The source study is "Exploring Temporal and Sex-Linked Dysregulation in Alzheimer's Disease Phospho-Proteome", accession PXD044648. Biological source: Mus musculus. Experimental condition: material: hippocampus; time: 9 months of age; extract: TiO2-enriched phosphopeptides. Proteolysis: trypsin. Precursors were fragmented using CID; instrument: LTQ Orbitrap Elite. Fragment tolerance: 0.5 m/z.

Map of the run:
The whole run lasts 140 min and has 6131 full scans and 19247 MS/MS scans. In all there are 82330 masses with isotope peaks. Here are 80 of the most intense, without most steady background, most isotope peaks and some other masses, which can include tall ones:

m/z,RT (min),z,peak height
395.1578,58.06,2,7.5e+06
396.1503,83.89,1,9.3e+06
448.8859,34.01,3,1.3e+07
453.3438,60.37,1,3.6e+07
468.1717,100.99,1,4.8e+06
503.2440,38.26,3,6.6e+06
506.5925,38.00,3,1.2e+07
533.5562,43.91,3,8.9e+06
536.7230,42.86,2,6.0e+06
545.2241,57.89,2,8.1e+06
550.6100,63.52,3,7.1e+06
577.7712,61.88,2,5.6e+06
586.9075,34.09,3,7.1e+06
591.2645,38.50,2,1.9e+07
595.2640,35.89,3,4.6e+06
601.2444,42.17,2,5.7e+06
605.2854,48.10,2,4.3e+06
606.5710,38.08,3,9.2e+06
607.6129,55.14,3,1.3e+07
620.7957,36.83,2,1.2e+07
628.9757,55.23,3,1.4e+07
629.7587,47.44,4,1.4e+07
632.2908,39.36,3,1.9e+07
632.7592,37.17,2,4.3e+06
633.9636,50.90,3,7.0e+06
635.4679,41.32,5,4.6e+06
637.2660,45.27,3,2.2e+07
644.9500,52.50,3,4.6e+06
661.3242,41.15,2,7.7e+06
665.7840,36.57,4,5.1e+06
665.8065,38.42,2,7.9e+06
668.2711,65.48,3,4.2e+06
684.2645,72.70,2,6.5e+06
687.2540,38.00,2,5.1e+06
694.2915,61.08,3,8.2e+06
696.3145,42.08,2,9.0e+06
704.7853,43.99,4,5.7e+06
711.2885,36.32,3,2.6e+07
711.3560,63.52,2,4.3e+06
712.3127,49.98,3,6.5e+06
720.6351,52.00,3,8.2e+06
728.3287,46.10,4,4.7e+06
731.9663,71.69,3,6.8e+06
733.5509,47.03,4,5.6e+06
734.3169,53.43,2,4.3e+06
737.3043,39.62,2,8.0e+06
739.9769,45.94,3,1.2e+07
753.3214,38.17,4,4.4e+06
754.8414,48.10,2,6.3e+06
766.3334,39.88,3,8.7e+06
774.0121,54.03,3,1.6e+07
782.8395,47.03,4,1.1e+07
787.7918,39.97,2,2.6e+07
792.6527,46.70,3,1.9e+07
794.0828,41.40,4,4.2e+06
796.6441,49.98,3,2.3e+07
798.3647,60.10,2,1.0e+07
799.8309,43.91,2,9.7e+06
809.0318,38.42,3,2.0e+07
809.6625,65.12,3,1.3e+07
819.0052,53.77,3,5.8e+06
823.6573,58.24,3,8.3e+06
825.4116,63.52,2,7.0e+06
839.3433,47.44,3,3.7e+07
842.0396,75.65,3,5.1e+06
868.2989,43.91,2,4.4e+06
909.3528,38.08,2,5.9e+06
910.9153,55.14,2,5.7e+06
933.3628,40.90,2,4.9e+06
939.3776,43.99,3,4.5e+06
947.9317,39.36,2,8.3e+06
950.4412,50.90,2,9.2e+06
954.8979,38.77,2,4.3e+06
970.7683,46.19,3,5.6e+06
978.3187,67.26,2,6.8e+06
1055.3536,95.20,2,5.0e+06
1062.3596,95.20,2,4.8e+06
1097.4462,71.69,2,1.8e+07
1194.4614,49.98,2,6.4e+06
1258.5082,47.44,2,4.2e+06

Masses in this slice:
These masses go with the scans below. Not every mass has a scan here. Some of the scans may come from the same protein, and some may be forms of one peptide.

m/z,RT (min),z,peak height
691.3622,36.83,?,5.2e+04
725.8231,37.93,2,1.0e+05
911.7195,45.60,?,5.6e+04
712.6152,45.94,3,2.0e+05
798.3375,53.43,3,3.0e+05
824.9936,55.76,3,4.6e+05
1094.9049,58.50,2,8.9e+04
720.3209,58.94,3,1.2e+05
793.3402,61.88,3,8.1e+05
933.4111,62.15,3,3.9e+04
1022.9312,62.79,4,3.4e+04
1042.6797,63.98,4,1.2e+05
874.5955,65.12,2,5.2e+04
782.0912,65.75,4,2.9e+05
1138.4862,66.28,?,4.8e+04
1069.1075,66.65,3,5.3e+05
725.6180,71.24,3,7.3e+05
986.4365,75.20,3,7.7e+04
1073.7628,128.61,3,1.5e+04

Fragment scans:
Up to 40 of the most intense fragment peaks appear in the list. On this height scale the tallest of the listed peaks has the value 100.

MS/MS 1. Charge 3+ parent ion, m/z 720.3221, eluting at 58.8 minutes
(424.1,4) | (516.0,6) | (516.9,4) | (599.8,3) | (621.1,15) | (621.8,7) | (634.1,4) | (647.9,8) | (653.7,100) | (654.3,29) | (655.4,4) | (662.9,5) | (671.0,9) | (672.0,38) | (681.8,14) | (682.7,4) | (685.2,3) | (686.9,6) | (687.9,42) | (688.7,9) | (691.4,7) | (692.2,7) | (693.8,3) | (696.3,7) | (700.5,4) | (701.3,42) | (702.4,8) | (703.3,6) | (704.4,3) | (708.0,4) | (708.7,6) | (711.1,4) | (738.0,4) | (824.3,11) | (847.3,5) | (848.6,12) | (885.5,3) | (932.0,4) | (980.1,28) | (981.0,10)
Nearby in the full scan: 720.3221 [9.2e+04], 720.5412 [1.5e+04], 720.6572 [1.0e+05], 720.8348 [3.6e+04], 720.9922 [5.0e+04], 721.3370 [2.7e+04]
Fragment matches: 599.8 [y10²⁺], 980.1 [y17²⁺], 848.6 [b8], 516.0 [b10-H3PO4²⁺], 653.7 [y5 or y17³⁺], 687.9 [p-H3PO4³⁺]
Candidate peptides:
#1 LSPAKS(+79.97)PSLS(+79.97)PSPPS(+79.97)PIEK (20%)
#2 LS(+79.97)PAKSPSLS(+79.97)PSPPS(+79.97)PIEK (5%)
#3 other (75%)
Too few site-determining ions to place the modification firmly.
Protein: Microtubule-associated protein 1B (Map1b, P14873), if the peptide is right

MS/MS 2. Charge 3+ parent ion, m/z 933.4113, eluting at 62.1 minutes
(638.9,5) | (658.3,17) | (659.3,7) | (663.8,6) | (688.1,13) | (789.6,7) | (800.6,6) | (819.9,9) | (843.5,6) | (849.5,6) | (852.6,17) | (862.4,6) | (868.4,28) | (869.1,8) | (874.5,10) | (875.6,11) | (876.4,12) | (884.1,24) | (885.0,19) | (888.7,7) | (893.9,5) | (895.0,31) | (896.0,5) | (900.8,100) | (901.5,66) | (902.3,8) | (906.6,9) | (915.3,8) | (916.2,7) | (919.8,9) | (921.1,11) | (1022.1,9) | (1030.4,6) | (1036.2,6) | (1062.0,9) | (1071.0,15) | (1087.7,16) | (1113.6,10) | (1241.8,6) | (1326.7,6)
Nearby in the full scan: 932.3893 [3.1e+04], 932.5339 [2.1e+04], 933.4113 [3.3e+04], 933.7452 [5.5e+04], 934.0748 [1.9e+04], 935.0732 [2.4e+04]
Fragment matches: 658.3 [y6], 1030.4 [y10], 1326.7 [y14], 663.8 [y14²⁺], 884.1 [y18²⁺], 852.6 [y24³⁺], 849.5 [b16²⁺], 1071.0 [b21²⁺], 868.4 [y8-H2O], 800.6 [b16-H3PO4²⁺], 1022.1 [b21-H3PO4²⁺], 1062.0 [b21-H2O²⁺], 900.8 [p-H3PO4³⁺], 659.3 [y6 iso1]
Candidate peptides:
#1 TAAPS(+79.97)PDRRDSAS(+79.97)PGAASGLDPLDSAR (35%)
#2 TAAPSPDRRDS(+79.97)AS(+79.97)PGAASGLDPLDSAR (5%)
#3 T(+79.97)AAPSPDRRDSAS(+79.97)PGAASGLDPLDSAR (5%)
#4 TAAPS(+79.97)PDRRDS(+79.97)ASPGAASGLDPLDSAR (5%)
#5 other (50%)
Too few site-determining ions to place the modification firmly.
Protein: Potassium/sodium hyperpolarization-activated cyclic nucleotide-gated channel 2 (Hcn2, O88703), if the peptide is right

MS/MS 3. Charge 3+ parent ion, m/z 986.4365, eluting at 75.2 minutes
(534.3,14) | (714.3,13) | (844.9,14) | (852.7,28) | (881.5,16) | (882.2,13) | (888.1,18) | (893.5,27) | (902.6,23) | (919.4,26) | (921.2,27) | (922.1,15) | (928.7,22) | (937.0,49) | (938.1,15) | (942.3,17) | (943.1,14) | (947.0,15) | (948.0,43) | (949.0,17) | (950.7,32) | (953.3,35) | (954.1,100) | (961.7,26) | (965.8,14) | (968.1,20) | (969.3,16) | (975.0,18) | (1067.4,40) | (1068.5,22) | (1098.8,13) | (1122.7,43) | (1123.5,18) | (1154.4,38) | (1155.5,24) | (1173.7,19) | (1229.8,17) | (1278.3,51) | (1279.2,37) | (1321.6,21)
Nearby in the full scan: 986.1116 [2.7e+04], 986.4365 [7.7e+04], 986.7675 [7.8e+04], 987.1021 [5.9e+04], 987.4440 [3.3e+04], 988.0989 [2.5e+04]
Fragment matches: 1067.4 [y11], 534.3 [y11²⁺], 1154.4 [y12], 1122.7 [y20²⁺], 1229.8 [y22²⁺], 1278.3 [y23²⁺], 852.7 [y23³⁺], 919.4 [y25³⁺], 714.3 [b7], 902.6 [b15²⁺], 947.0 [y18-H3PO4²⁺], 893.5 [b15-H2O²⁺], 937.0 [b16-H2O²⁺], 1321.6 [y24²⁺ or b25-H3PO4²⁺], 954.1 [p-H3PO4³⁺], 1068.5 [y11 iso1], 1155.5 [y12 iso1]
Candidate peptides:
#1 SDISPLTPRES(+79.97)S(+79.97)PLYSPGFSDSTSAAK (50%)
#2 SDISPLTPRESS(+79.97)PLYS(+79.97)PGFSDSTSAAK (10%)
#3 SDISPLTPRESS(+79.97)PLY(+79.97)SPGFSDSTSAAK (10%)
#4 SDISPLT(+79.97)PRESS(+79.97)PLYSPGFSDSTSAAK (5%)
#5 other (25%)
Too few site-determining ions to place the modification firmly.
Protein: Microtubule-associated protein 1B (Map1b, P14873), if the peptide is right

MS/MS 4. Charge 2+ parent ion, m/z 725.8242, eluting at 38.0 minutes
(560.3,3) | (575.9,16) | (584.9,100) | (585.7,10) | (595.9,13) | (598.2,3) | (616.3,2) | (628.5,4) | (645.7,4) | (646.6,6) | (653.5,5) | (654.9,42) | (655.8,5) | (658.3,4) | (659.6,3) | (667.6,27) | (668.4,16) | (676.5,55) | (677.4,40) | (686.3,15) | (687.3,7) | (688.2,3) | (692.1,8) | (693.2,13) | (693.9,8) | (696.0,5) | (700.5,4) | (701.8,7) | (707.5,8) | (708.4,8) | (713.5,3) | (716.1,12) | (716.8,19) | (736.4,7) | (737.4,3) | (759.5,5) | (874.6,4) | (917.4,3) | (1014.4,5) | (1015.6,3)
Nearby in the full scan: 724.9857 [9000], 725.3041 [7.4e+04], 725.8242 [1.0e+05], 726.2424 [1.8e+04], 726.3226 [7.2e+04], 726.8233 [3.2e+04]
Fragment matches: 560.3 [y6], 917.4 [y10], 1014.4 [y11], 584.9 [y13²⁺], 692.1 [b7], 575.9 [y13-H2O²⁺], 676.5 [p-H3PO4²⁺], 716.8 [p-H2O²⁺], 1015.6 [y11 iso1]
Candidate peptides:
#1 TT(+79.97)PGPGTAQAGDAAR (70%)
#2 T(+79.97)TPGPGTAQAGDAAR (20%)
Too few site-determining ions to place the modification firmly.
Protein: Synaptogyrin-3 (Syngr3, Q8R191)

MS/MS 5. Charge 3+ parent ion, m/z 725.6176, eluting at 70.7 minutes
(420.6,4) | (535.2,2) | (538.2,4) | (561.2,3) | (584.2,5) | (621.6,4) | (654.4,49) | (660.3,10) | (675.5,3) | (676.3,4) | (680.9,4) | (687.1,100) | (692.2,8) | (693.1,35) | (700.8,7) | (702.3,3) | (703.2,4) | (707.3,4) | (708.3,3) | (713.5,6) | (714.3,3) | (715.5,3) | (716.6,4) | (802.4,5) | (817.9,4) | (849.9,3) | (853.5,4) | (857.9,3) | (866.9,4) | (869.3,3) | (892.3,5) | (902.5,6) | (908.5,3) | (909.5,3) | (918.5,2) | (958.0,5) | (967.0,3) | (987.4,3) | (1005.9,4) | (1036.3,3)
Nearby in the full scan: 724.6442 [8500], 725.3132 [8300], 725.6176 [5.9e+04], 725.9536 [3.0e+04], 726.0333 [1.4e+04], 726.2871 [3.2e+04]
Fragment matches: 702.3 [y6], 869.3 [y7], 1036.3 [y8], 584.2 [y9²⁺], 802.4 [y12²⁺], 866.9 [y13²⁺], 902.5 [y14²⁺], 967.0 [y15²⁺], 817.9 [y13-H3PO4²⁺], 853.5 [y14-H3PO4²⁺], 693.1 [p-H3PO4³⁺]
Candidate peptides:
#1 ELEAERS(+79.97)LMS(+79.97)S(+79.97)PEDLTK (75%)
#2 ELEAERS(+79.97)LMSS(+79.97)PEDLT(+79.97)K (10%)
#3 ELEAERS(+79.97)LMS(+79.97)SPEDLT(+79.97)K (5%)
Too few site-determining ions to place the modification firmly.
Protein: Microtubule-associated protein 1B (Map1b, P14873)

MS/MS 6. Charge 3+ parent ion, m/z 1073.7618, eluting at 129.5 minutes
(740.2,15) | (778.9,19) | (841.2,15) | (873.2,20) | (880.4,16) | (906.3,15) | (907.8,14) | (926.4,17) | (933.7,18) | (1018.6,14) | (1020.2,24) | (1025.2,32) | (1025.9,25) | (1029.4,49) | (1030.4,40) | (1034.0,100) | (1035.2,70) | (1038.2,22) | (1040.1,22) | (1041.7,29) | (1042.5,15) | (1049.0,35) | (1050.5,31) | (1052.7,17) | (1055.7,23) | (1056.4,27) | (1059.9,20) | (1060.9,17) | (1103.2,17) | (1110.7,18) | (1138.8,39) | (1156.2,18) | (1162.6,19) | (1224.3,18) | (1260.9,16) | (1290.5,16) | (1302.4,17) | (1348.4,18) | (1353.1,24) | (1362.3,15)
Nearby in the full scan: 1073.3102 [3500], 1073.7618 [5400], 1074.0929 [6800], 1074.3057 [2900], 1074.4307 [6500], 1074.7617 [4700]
Fragment matches: 740.2 [y6], 841.2 [y7], 1224.3 [y10], 907.8 [y16²⁺], 1353.1 [y23²⁺]
Candidate peptides:
#1 QGVDDIEKFEDEGAGFEESS(+79.97)ETGDYEEK (50%)
#2 QGVDDIEKFEDEGAGFEES(+79.97)SETGDYEEK (30%)
#3 QGVDDIEKFEDEGAGFEESSET(+79.97)GDYEEK (5%)
#4 QGVDDIEKFEDEGAGFEESSETGDY(+79.97)EEK (5%)
Too few site-determining ions to place the modification firmly.
Protein: Microtubule-associated protein 1B (Map1b, P14873)

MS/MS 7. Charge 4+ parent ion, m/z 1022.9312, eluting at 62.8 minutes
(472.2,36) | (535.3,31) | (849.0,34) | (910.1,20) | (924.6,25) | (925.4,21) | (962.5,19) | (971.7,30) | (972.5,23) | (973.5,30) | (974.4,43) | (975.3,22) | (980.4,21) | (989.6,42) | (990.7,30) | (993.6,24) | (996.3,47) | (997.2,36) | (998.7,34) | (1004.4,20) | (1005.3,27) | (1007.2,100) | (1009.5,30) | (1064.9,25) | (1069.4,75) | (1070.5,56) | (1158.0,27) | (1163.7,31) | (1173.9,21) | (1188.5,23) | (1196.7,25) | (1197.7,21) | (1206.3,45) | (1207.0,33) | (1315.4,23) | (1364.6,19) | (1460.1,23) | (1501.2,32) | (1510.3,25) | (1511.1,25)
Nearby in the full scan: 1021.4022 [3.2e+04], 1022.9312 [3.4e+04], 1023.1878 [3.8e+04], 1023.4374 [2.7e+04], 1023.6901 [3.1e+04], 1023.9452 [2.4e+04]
Fragment matches: 472.2 [y4], 1069.4 [y9], 535.3 [y9²⁺], 980.4 [y17²⁺], 1196.7 [y21²⁺], 849.0 [b16²⁺], 1064.9 [b20²⁺], 1158.0 [b22²⁺], 1510.3 [b28²⁺], 1501.2 [b28-H2O²⁺], 998.7 [p-H3PO4⁴⁺], 1070.5 [y9 iso1]
Candidate peptides:
#1 ETEVSKGSAES(+79.97)PDEGITTTEGEGEC(+57.02)EQTPEELEPVEK as its M+1 isotope (30%)
#2 ETEVS(+79.97)KGSAESPDEGITTTEGEGEC(+57.02)EQTPEELEPVEK as its M+1 isotope (10%)
#3 ETEVSKGS(+79.97)AESPDEGITTTEGEGEC(+57.02)EQTPEELEPVEK as its M+1 isotope (5%)
#4 other (55%)
Too few site-determining ions to place the modification firmly.
Protein: Microtubule-associated protein 1B (Map1b, P14873), if the peptide is right

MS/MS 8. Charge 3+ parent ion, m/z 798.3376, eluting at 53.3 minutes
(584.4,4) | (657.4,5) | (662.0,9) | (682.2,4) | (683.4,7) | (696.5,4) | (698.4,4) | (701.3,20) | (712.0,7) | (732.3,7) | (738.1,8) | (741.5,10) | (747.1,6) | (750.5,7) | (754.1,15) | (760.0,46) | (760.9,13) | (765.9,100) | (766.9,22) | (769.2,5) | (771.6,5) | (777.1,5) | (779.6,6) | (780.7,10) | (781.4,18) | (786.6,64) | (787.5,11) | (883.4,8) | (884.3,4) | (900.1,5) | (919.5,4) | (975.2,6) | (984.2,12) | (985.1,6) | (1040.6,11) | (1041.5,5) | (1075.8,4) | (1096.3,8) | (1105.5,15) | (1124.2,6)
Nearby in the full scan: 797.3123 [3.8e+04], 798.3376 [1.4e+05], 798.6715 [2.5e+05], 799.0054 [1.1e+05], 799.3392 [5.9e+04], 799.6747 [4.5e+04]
Fragment matches: 682.2 [y5], 883.4 [y7], 919.5 [y15²⁺], 1040.6 [y17²⁺], 662.0 [b11²⁺], 900.1 [b16²⁺], 1124.2 [b19²⁺], 741.5 [y13-H3PO4²⁺], 781.4 [y13-H2O²⁺], 584.4 [b10-H3PO4²⁺], 750.5 [b14-H3PO4²⁺], 984.2 [y16²⁺ or y8], 765.9 [p-H3PO4³⁺], 884.3 [y7 iso1]
Candidate peptides:
#1 IAELEEERS(+79.97)QGSTSNSDWM(+15.99)K (60%)
#2 IAELEEERSQGS(+79.97)TSNSDWM(+15.99)K (15%)
#3 IAELEEERSQGST(+79.97)SNSDWM(+15.99)K (10%)
#4 IAELEEERSQGSTS(+79.97)NSDWM(+15.99)K (5%)
Too few site-determining ions to place the modification firmly.
Protein: Microtubule-associated protein 1B (Map1b, P14873)

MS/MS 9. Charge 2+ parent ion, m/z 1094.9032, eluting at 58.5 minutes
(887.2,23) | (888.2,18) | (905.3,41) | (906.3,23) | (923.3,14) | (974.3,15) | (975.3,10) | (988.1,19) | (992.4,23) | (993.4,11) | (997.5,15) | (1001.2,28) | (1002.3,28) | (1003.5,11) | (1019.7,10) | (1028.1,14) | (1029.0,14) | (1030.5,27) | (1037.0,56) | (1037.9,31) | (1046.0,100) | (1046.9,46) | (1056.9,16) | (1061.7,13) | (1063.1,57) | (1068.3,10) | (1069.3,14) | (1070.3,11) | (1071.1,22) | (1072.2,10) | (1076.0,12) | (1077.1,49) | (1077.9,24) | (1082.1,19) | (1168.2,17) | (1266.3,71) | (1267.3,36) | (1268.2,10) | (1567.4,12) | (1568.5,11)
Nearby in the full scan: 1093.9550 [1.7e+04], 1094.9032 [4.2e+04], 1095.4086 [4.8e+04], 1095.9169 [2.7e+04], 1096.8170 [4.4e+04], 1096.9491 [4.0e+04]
Fragment matches: 905.3 [y7], 1002.3 [y8], 1266.3 [y10], 1567.4 [y13], 923.3 [b9], 887.2 [y7-H2O], 1001.2 [y9-H3PO4], 1168.2 [y10-H3PO4], 992.4 [b10-H3PO4], 1046.0 [p-H3PO4²⁺], 993.4 [b10-H3PO4 iso1], 1267.3 [y10 iso1], 1568.5 [y13 iso1]
Candidate peptides:
#1 DYNASASTIS(+79.97)PPSS(+79.97)MEEDK (35%)
#2 DYNASASTIS(+79.97)PPS(+79.97)SMEEDK (30%)
#3 DYNASASTISPPS(+79.97)S(+79.97)MEEDK (25%)
Too few site-determining ions to place the modification firmly.
Protein: Microtubule-associated protein 1B (Map1b, P14873)

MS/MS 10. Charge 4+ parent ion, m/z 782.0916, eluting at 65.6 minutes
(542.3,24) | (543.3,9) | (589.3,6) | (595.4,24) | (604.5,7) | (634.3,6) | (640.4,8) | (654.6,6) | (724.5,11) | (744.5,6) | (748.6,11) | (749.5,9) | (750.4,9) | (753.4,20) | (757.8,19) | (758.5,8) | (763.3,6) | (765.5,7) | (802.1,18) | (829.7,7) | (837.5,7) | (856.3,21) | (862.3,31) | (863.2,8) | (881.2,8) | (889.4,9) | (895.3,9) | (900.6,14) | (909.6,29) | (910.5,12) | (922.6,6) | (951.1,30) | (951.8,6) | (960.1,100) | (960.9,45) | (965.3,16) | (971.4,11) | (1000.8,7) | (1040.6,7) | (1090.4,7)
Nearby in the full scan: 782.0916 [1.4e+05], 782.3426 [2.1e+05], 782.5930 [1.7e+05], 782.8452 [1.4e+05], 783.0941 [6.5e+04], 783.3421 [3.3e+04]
Fragment matches: 589.3 [y5], 802.1 [y13²⁺], 837.5 [y14²⁺], 881.2 [y15²⁺], 960.1 [y17²⁺], 640.4 [y17³⁺], 862.3 [y23³⁺], 895.3 [y24³⁺], 971.4 [y26³⁺], 542.3 [b5], 724.5 [y12-H3PO4²⁺], 1090.4 [b10-H2O], 909.6 [y16²⁺ or b19-H3PO4²⁺], 757.8 [p-H3PO4⁴⁺], 543.3 [b5 iso1]
Candidate peptides:
#1 TLEVVS(+79.97)PSQSVTGSAGHTPYYQS(+79.97)PTDEK (40%)
#2 TLEVVS(+79.97)PSQSVTGSAGHT(+79.97)PYYQSPTDEK (10%)
#3 TLEVVSPS(+79.97)QSVTGSAGHTPYYQS(+79.97)PTDEK (5%)
#4 TLEVVS(+79.97)PSQSVTGSAGHTPYY(+79.97)QSPTDEK (5%)
#5 other (40%)
Too few site-determining ions to place the modification firmly.
Protein: Microtubule-associated protein 1B (Map1b, P14873), if the peptide is right

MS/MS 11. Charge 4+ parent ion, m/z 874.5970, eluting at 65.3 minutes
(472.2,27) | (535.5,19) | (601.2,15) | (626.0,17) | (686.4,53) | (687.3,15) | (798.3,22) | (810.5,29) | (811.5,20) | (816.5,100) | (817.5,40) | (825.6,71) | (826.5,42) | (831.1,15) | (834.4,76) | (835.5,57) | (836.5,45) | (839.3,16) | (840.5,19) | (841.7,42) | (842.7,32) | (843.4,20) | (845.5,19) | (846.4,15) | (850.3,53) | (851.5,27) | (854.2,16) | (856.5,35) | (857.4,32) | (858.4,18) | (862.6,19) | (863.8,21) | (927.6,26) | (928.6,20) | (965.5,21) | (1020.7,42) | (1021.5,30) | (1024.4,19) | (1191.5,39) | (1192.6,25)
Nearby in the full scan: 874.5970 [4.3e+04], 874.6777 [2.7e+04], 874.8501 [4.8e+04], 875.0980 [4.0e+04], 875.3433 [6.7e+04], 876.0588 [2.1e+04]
Fragment matches: 472.2 [y4], 601.2 [y5], 843.4 [y7], 535.5 [y9²⁺], 834.4 [y13²⁺], 927.6 [y15²⁺], 1020.7 [y17²⁺], 850.3 [p-H3PO4⁴⁺]
Candidate peptides:
#1 GSAES(+79.97)PDEGITTTEGEGEC(+57.02)EQT(+79.97)PEELEPVEK as its M+1 isotope (55%)
#2 GS(+79.97)AESPDEGITTTEGEGEC(+57.02)EQT(+79.97)PEELEPVEK as its M+1 isotope (10%)
#3 other (35%)
Too few site-determining ions to place the modification firmly.
Protein: Microtubule-associated protein 1B (Map1b, P14873), if the peptide is right

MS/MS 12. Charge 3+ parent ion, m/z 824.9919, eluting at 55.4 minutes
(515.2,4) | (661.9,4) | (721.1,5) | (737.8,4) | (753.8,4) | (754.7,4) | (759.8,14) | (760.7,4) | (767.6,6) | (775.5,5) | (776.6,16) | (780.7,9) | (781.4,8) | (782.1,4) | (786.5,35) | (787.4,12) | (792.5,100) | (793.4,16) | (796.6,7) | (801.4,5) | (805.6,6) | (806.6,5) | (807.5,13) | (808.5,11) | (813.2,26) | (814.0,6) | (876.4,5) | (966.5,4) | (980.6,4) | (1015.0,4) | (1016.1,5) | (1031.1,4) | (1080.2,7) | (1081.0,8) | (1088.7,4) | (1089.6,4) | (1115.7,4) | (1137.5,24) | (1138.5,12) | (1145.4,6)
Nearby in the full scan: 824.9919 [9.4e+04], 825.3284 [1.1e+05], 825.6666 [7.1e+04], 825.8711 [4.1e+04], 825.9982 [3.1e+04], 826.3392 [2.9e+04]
Fragment matches: 876.4 [y6], 1137.5 [b9], 661.9 [b11²⁺], 966.5 [y8-H3PO4], 807.5 [b15-H3PO4²⁺], 786.5 [a7], 781.4 [y13-H3PO4²⁺ or y19-H2O³⁺], 792.5 [p-H3PO4³⁺], 1138.5 [b9 iso1]
Candidate peptides:
#1 IAELEEERS(+79.97)QGSTSNS(+79.97)DWM(+15.99)K (25%)
#2 IAELEEERS(+79.97)QGSTS(+79.97)NSDWM(+15.99)K (15%)
#3 IAELEEERSQGS(+79.97)TSNS(+79.97)DWM(+15.99)K (10%)
#4 IAELEEERS(+79.97)QGS(+79.97)TSNSDWM(+15.99)K (10%)
#5 other (40%)
Too few site-determining ions to place the modification firmly.
Protein: Microtubule-associated protein 1B (Map1b, P14873), if the peptide is right

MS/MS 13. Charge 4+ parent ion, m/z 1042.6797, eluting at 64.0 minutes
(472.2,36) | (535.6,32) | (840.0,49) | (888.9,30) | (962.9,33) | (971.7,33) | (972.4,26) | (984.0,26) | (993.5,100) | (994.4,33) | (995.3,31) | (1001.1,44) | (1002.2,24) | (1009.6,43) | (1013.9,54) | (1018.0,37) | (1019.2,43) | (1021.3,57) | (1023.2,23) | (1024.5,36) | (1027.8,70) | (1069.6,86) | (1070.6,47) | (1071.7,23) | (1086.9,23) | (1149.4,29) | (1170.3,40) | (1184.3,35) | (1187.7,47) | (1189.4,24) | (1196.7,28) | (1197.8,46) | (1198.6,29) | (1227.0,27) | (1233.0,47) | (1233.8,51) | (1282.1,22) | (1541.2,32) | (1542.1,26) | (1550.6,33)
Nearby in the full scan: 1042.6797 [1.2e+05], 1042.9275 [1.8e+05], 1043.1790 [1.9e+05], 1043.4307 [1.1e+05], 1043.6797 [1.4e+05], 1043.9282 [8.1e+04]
Fragment matches: 472.2 [y4], 972.4 [y8], 1069.6 [y9], 1196.7 [y21²⁺], 888.9 [b16²⁺], 1197.8 [b22²⁺], 840.0 [b16-H3PO4²⁺], 1149.4 [b22-H3PO4²⁺], 1541.2 [b28-H2O²⁺], 1086.9 [y19-H2O²⁺ or y19-NH3²⁺], 1189.4 [b22-NH3²⁺ or b22-H2O²⁺], 1018.0 [p-H3PO4⁴⁺], 1070.6 [y9 iso1]
Candidate peptides:
#1 ETEVS(+79.97)KGSAES(+79.97)PDEGITTTEGEGEC(+57.02)EQTPEELEPVEK (15%)
#2 ETEVSKGS(+79.97)AES(+79.97)PDEGITTTEGEGEC(+57.02)EQTPEELEPVEK (10%)
#3 ET(+79.97)EVSKGSAES(+79.97)PDEGITTTEGEGEC(+57.02)EQTPEELEPVEK (5%)
#4 ETEVSKGSAES(+79.97)PDEGITTTEGEGEC(+57.02)EQT(+79.97)PEELEPVEK (5%)
#5 other (65%)
Too few site-determining ions to place the modification firmly.
Protein: Microtubule-associated protein 1B (Map1b, P14873), if the peptide is right

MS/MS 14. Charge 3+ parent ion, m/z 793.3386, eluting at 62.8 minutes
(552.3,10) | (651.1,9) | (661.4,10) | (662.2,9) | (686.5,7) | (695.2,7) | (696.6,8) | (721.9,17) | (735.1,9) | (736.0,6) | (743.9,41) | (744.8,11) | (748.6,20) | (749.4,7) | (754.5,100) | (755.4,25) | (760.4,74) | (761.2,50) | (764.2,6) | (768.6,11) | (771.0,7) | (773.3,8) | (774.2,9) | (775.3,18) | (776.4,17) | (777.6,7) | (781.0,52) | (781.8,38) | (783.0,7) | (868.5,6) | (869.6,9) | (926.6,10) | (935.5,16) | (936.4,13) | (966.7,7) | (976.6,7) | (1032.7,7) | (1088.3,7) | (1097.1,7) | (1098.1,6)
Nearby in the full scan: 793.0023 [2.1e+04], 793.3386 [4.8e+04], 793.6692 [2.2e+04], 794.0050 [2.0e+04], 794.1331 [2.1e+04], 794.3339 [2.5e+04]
Fragment matches: 651.1 [y16³⁺], 1032.7 [y17²⁺], 1097.1 [y18²⁺], 773.3 [y13-H2O²⁺], 760.4 [p-H3PO4³⁺]
Candidate peptides:
#1 IAELEEERSQGS(+79.97)TSNSDWMK as its M+1 isotope (15%)
#2 IAELEEERSQGSTSNS(+79.97)DWMK as its M+1 isotope (15%)
#3 IAELEEERSQGSTS(+79.97)NSDWMK as its M+1 isotope (10%)
#4 IAELEEERSQGST(+79.97)SNSDWMK as its M+1 isotope (5%)
#5 other (55%)
Too few site-determining ions to place the modification firmly.
Protein: Microtubule-associated protein 1B (Map1b, P14873), if the peptide is right

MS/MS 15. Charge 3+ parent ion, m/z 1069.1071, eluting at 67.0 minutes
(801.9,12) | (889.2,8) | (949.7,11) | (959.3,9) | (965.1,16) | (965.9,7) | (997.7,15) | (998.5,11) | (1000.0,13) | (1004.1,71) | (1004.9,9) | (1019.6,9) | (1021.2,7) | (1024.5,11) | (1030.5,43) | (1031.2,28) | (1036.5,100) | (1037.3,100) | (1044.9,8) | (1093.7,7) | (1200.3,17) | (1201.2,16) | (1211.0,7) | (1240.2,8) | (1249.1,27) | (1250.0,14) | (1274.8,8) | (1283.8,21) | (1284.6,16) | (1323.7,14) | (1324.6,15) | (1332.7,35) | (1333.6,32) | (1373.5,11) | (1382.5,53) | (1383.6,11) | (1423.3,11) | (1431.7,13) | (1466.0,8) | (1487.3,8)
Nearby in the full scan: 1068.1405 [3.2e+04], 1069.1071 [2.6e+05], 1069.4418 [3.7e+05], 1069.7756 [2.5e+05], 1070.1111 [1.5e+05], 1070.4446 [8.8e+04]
Fragment matches: 801.9 [y13²⁺], 1000.0 [y17²⁺], 1249.1 [y22²⁺], 1332.7 [y23²⁺], 1431.7 [y25²⁺], 1466.0 [b26²⁺], 1240.2 [y22-H2O²⁺], 1283.8 [y23-H3PO4²⁺], 1323.7 [y23-H2O²⁺], 889.2 [y24-H3PO4³⁺], 1487.3 [y26-H2O²⁺], 1031.2 [b20-H3PO4²⁺], 1200.3 [y22-H3PO4²⁺ or y21²⁺], 1382.5 [y24²⁺ or y25-H3PO4²⁺], 1036.5 [p-H3PO4³⁺]
Candidate peptides:
#1 TLEVVS(+79.97)PSQSVTGS(+79.97)AGHTPYYQS(+79.97)PTDEK (55%)
#2 TLEVVS(+79.97)PSQSVTGS(+79.97)AGHT(+79.97)PYYQSPTDEK (5%)
#3 TLEVVS(+79.97)PSQSVTGSAGHTPYY(+79.97)QS(+79.97)PTDEK (5%)
#4 TLEVVS(+79.97)PSQSVTGS(+79.97)AGHTPYYQSPT(+79.97)DEK (5%)
#5 other (30%)
Too few site-determining ions to place the modification firmly.
Protein: Microtubule-associated protein 1B (Map1b, P14873), if the peptide is right

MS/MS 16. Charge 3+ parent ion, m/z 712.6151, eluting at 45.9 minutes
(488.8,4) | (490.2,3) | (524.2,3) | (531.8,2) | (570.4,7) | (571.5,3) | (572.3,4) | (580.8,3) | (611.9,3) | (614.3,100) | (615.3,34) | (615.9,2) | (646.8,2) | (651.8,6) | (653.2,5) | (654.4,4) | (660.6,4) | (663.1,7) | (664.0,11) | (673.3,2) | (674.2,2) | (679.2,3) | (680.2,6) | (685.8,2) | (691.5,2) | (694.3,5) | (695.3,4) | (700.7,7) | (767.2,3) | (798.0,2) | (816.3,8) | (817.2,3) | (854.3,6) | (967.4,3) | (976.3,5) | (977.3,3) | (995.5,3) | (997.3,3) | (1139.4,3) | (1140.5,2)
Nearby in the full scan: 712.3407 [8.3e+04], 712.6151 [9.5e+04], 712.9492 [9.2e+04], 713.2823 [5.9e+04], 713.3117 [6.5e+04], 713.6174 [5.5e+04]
Fragment matches: 524.2 [y4], 653.2 [y5], 816.3 [y6], 976.3 [y7], 1139.4 [y8], 570.4 [y8²⁺], 967.4 [y15²⁺], 997.3 [b9], 580.8 [b10²⁺], 995.5 [b16²⁺], 664.0 [b16³⁺], 531.8 [b10-H3PO4²⁺], 611.9 [b11-H3PO4²⁺], 817.2 [y6 iso1], 977.3 [y7 iso1], 1140.5 [y8 iso1]
Candidate peptides:
#1 TTRS(+79.97)PDTSAYC(+57.02)YETM(+15.99)EK (60%)
#2 TTRSPDTS(+79.97)AYC(+57.02)YETM(+15.99)EK (10%)
#3 TTRSPDT(+79.97)SAYC(+57.02)YETM(+15.99)EK (10%)
#4 other (20%)
Too few site-determining ions to place the modification firmly.
Protein: Microtubule-associated protein 1B (Map1b, P14873)

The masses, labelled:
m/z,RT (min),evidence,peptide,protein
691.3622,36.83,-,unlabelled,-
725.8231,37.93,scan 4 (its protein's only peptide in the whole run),TT(+79.97)PGPGTAQAGDAAR (site uncertain),Syngr3 (rests on one peptide)
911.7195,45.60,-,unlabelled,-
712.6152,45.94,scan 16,TTRS(+79.97)PDTSAYC(+57.02)YETM(+15.99)EK (site uncertain),Map1b
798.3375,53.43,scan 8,IAELEEERS(+79.97)QGSTSNSDWM(+15.99)K (site uncertain),Map1b
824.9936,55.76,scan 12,IAELEEERS(+79.97)QGSTSNS(+79.97)DWM(+15.99)K (only a guess),"Map1b, if the peptide is right"
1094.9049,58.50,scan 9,DYNASASTIS(+79.97)PPSS(+79.97)MEEDK (site uncertain),Map1b
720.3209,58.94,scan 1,LSPAKS(+79.97)PSLS(+79.97)PSPPS(+79.97)PIEK (only a guess),"Map1b, if the peptide is right"
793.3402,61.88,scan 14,IAELEEERSQGS(+79.97)TSNSDWMK as its M+1 isotope (only a guess),"Map1b, if the peptide is right"
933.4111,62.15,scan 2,TAAPS(+79.97)PDRRDSAS(+79.97)PGAASGLDPLDSAR (only a guess),"Hcn2, if the peptide is right"
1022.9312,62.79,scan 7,ETEVSKGSAES(+79.97)PDEGITTTEGEGEC(+57.02)EQTPEELEPVEK as its M+1 isotope (only a guess),"Map1b, if the peptide is right"
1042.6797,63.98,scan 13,ETEVS(+79.97)KGSAES(+79.97)PDEGITTTEGEGEC(+57.02)EQTPEELEPVEK (only a guess),"Map1b, if the peptide is right"
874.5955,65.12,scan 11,GSAES(+79.97)PDEGITTTEGEGEC(+57.02)EQT(+79.97)PEELEPVEK as its M+1 isotope (uncertain),"Map1b, if the peptide is right"
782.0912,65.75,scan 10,TLEVVS(+79.97)PSQSVTGSAGHTPYYQS(+79.97)PTDEK (only a guess),"Map1b, if the peptide is right"
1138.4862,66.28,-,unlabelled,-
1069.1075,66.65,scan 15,TLEVVS(+79.97)PSQSVTGS(+79.97)AGHTPYYQS(+79.97)PTDEK (uncertain),"Map1b, if the peptide is right"
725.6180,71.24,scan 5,ELEAERS(+79.97)LMS(+79.97)S(+79.97)PEDLTK (site uncertain),Map1b
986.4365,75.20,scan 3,SDISPLTPRES(+79.97)S(+79.97)PLYSPGFSDSTSAAK (only a guess),"Map1b, if the peptide is right"
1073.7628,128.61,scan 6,QGVDDIEKFEDEGAGFEESS(+79.97)ETGDYEEK (site uncertain),Map1b

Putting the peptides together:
- Scans 5, 6, 8, 9 and 16: 5 peptides of Microtubule-associated protein 1B (Map1b, P14873). These scans cover residues 328-347, 819-835, 915-942, 1195-1213 and 2027-2043 of its 2464 residues. Scans 1, 3, 7, 10, 11, 12, 13, 14 and 15 may belong here too.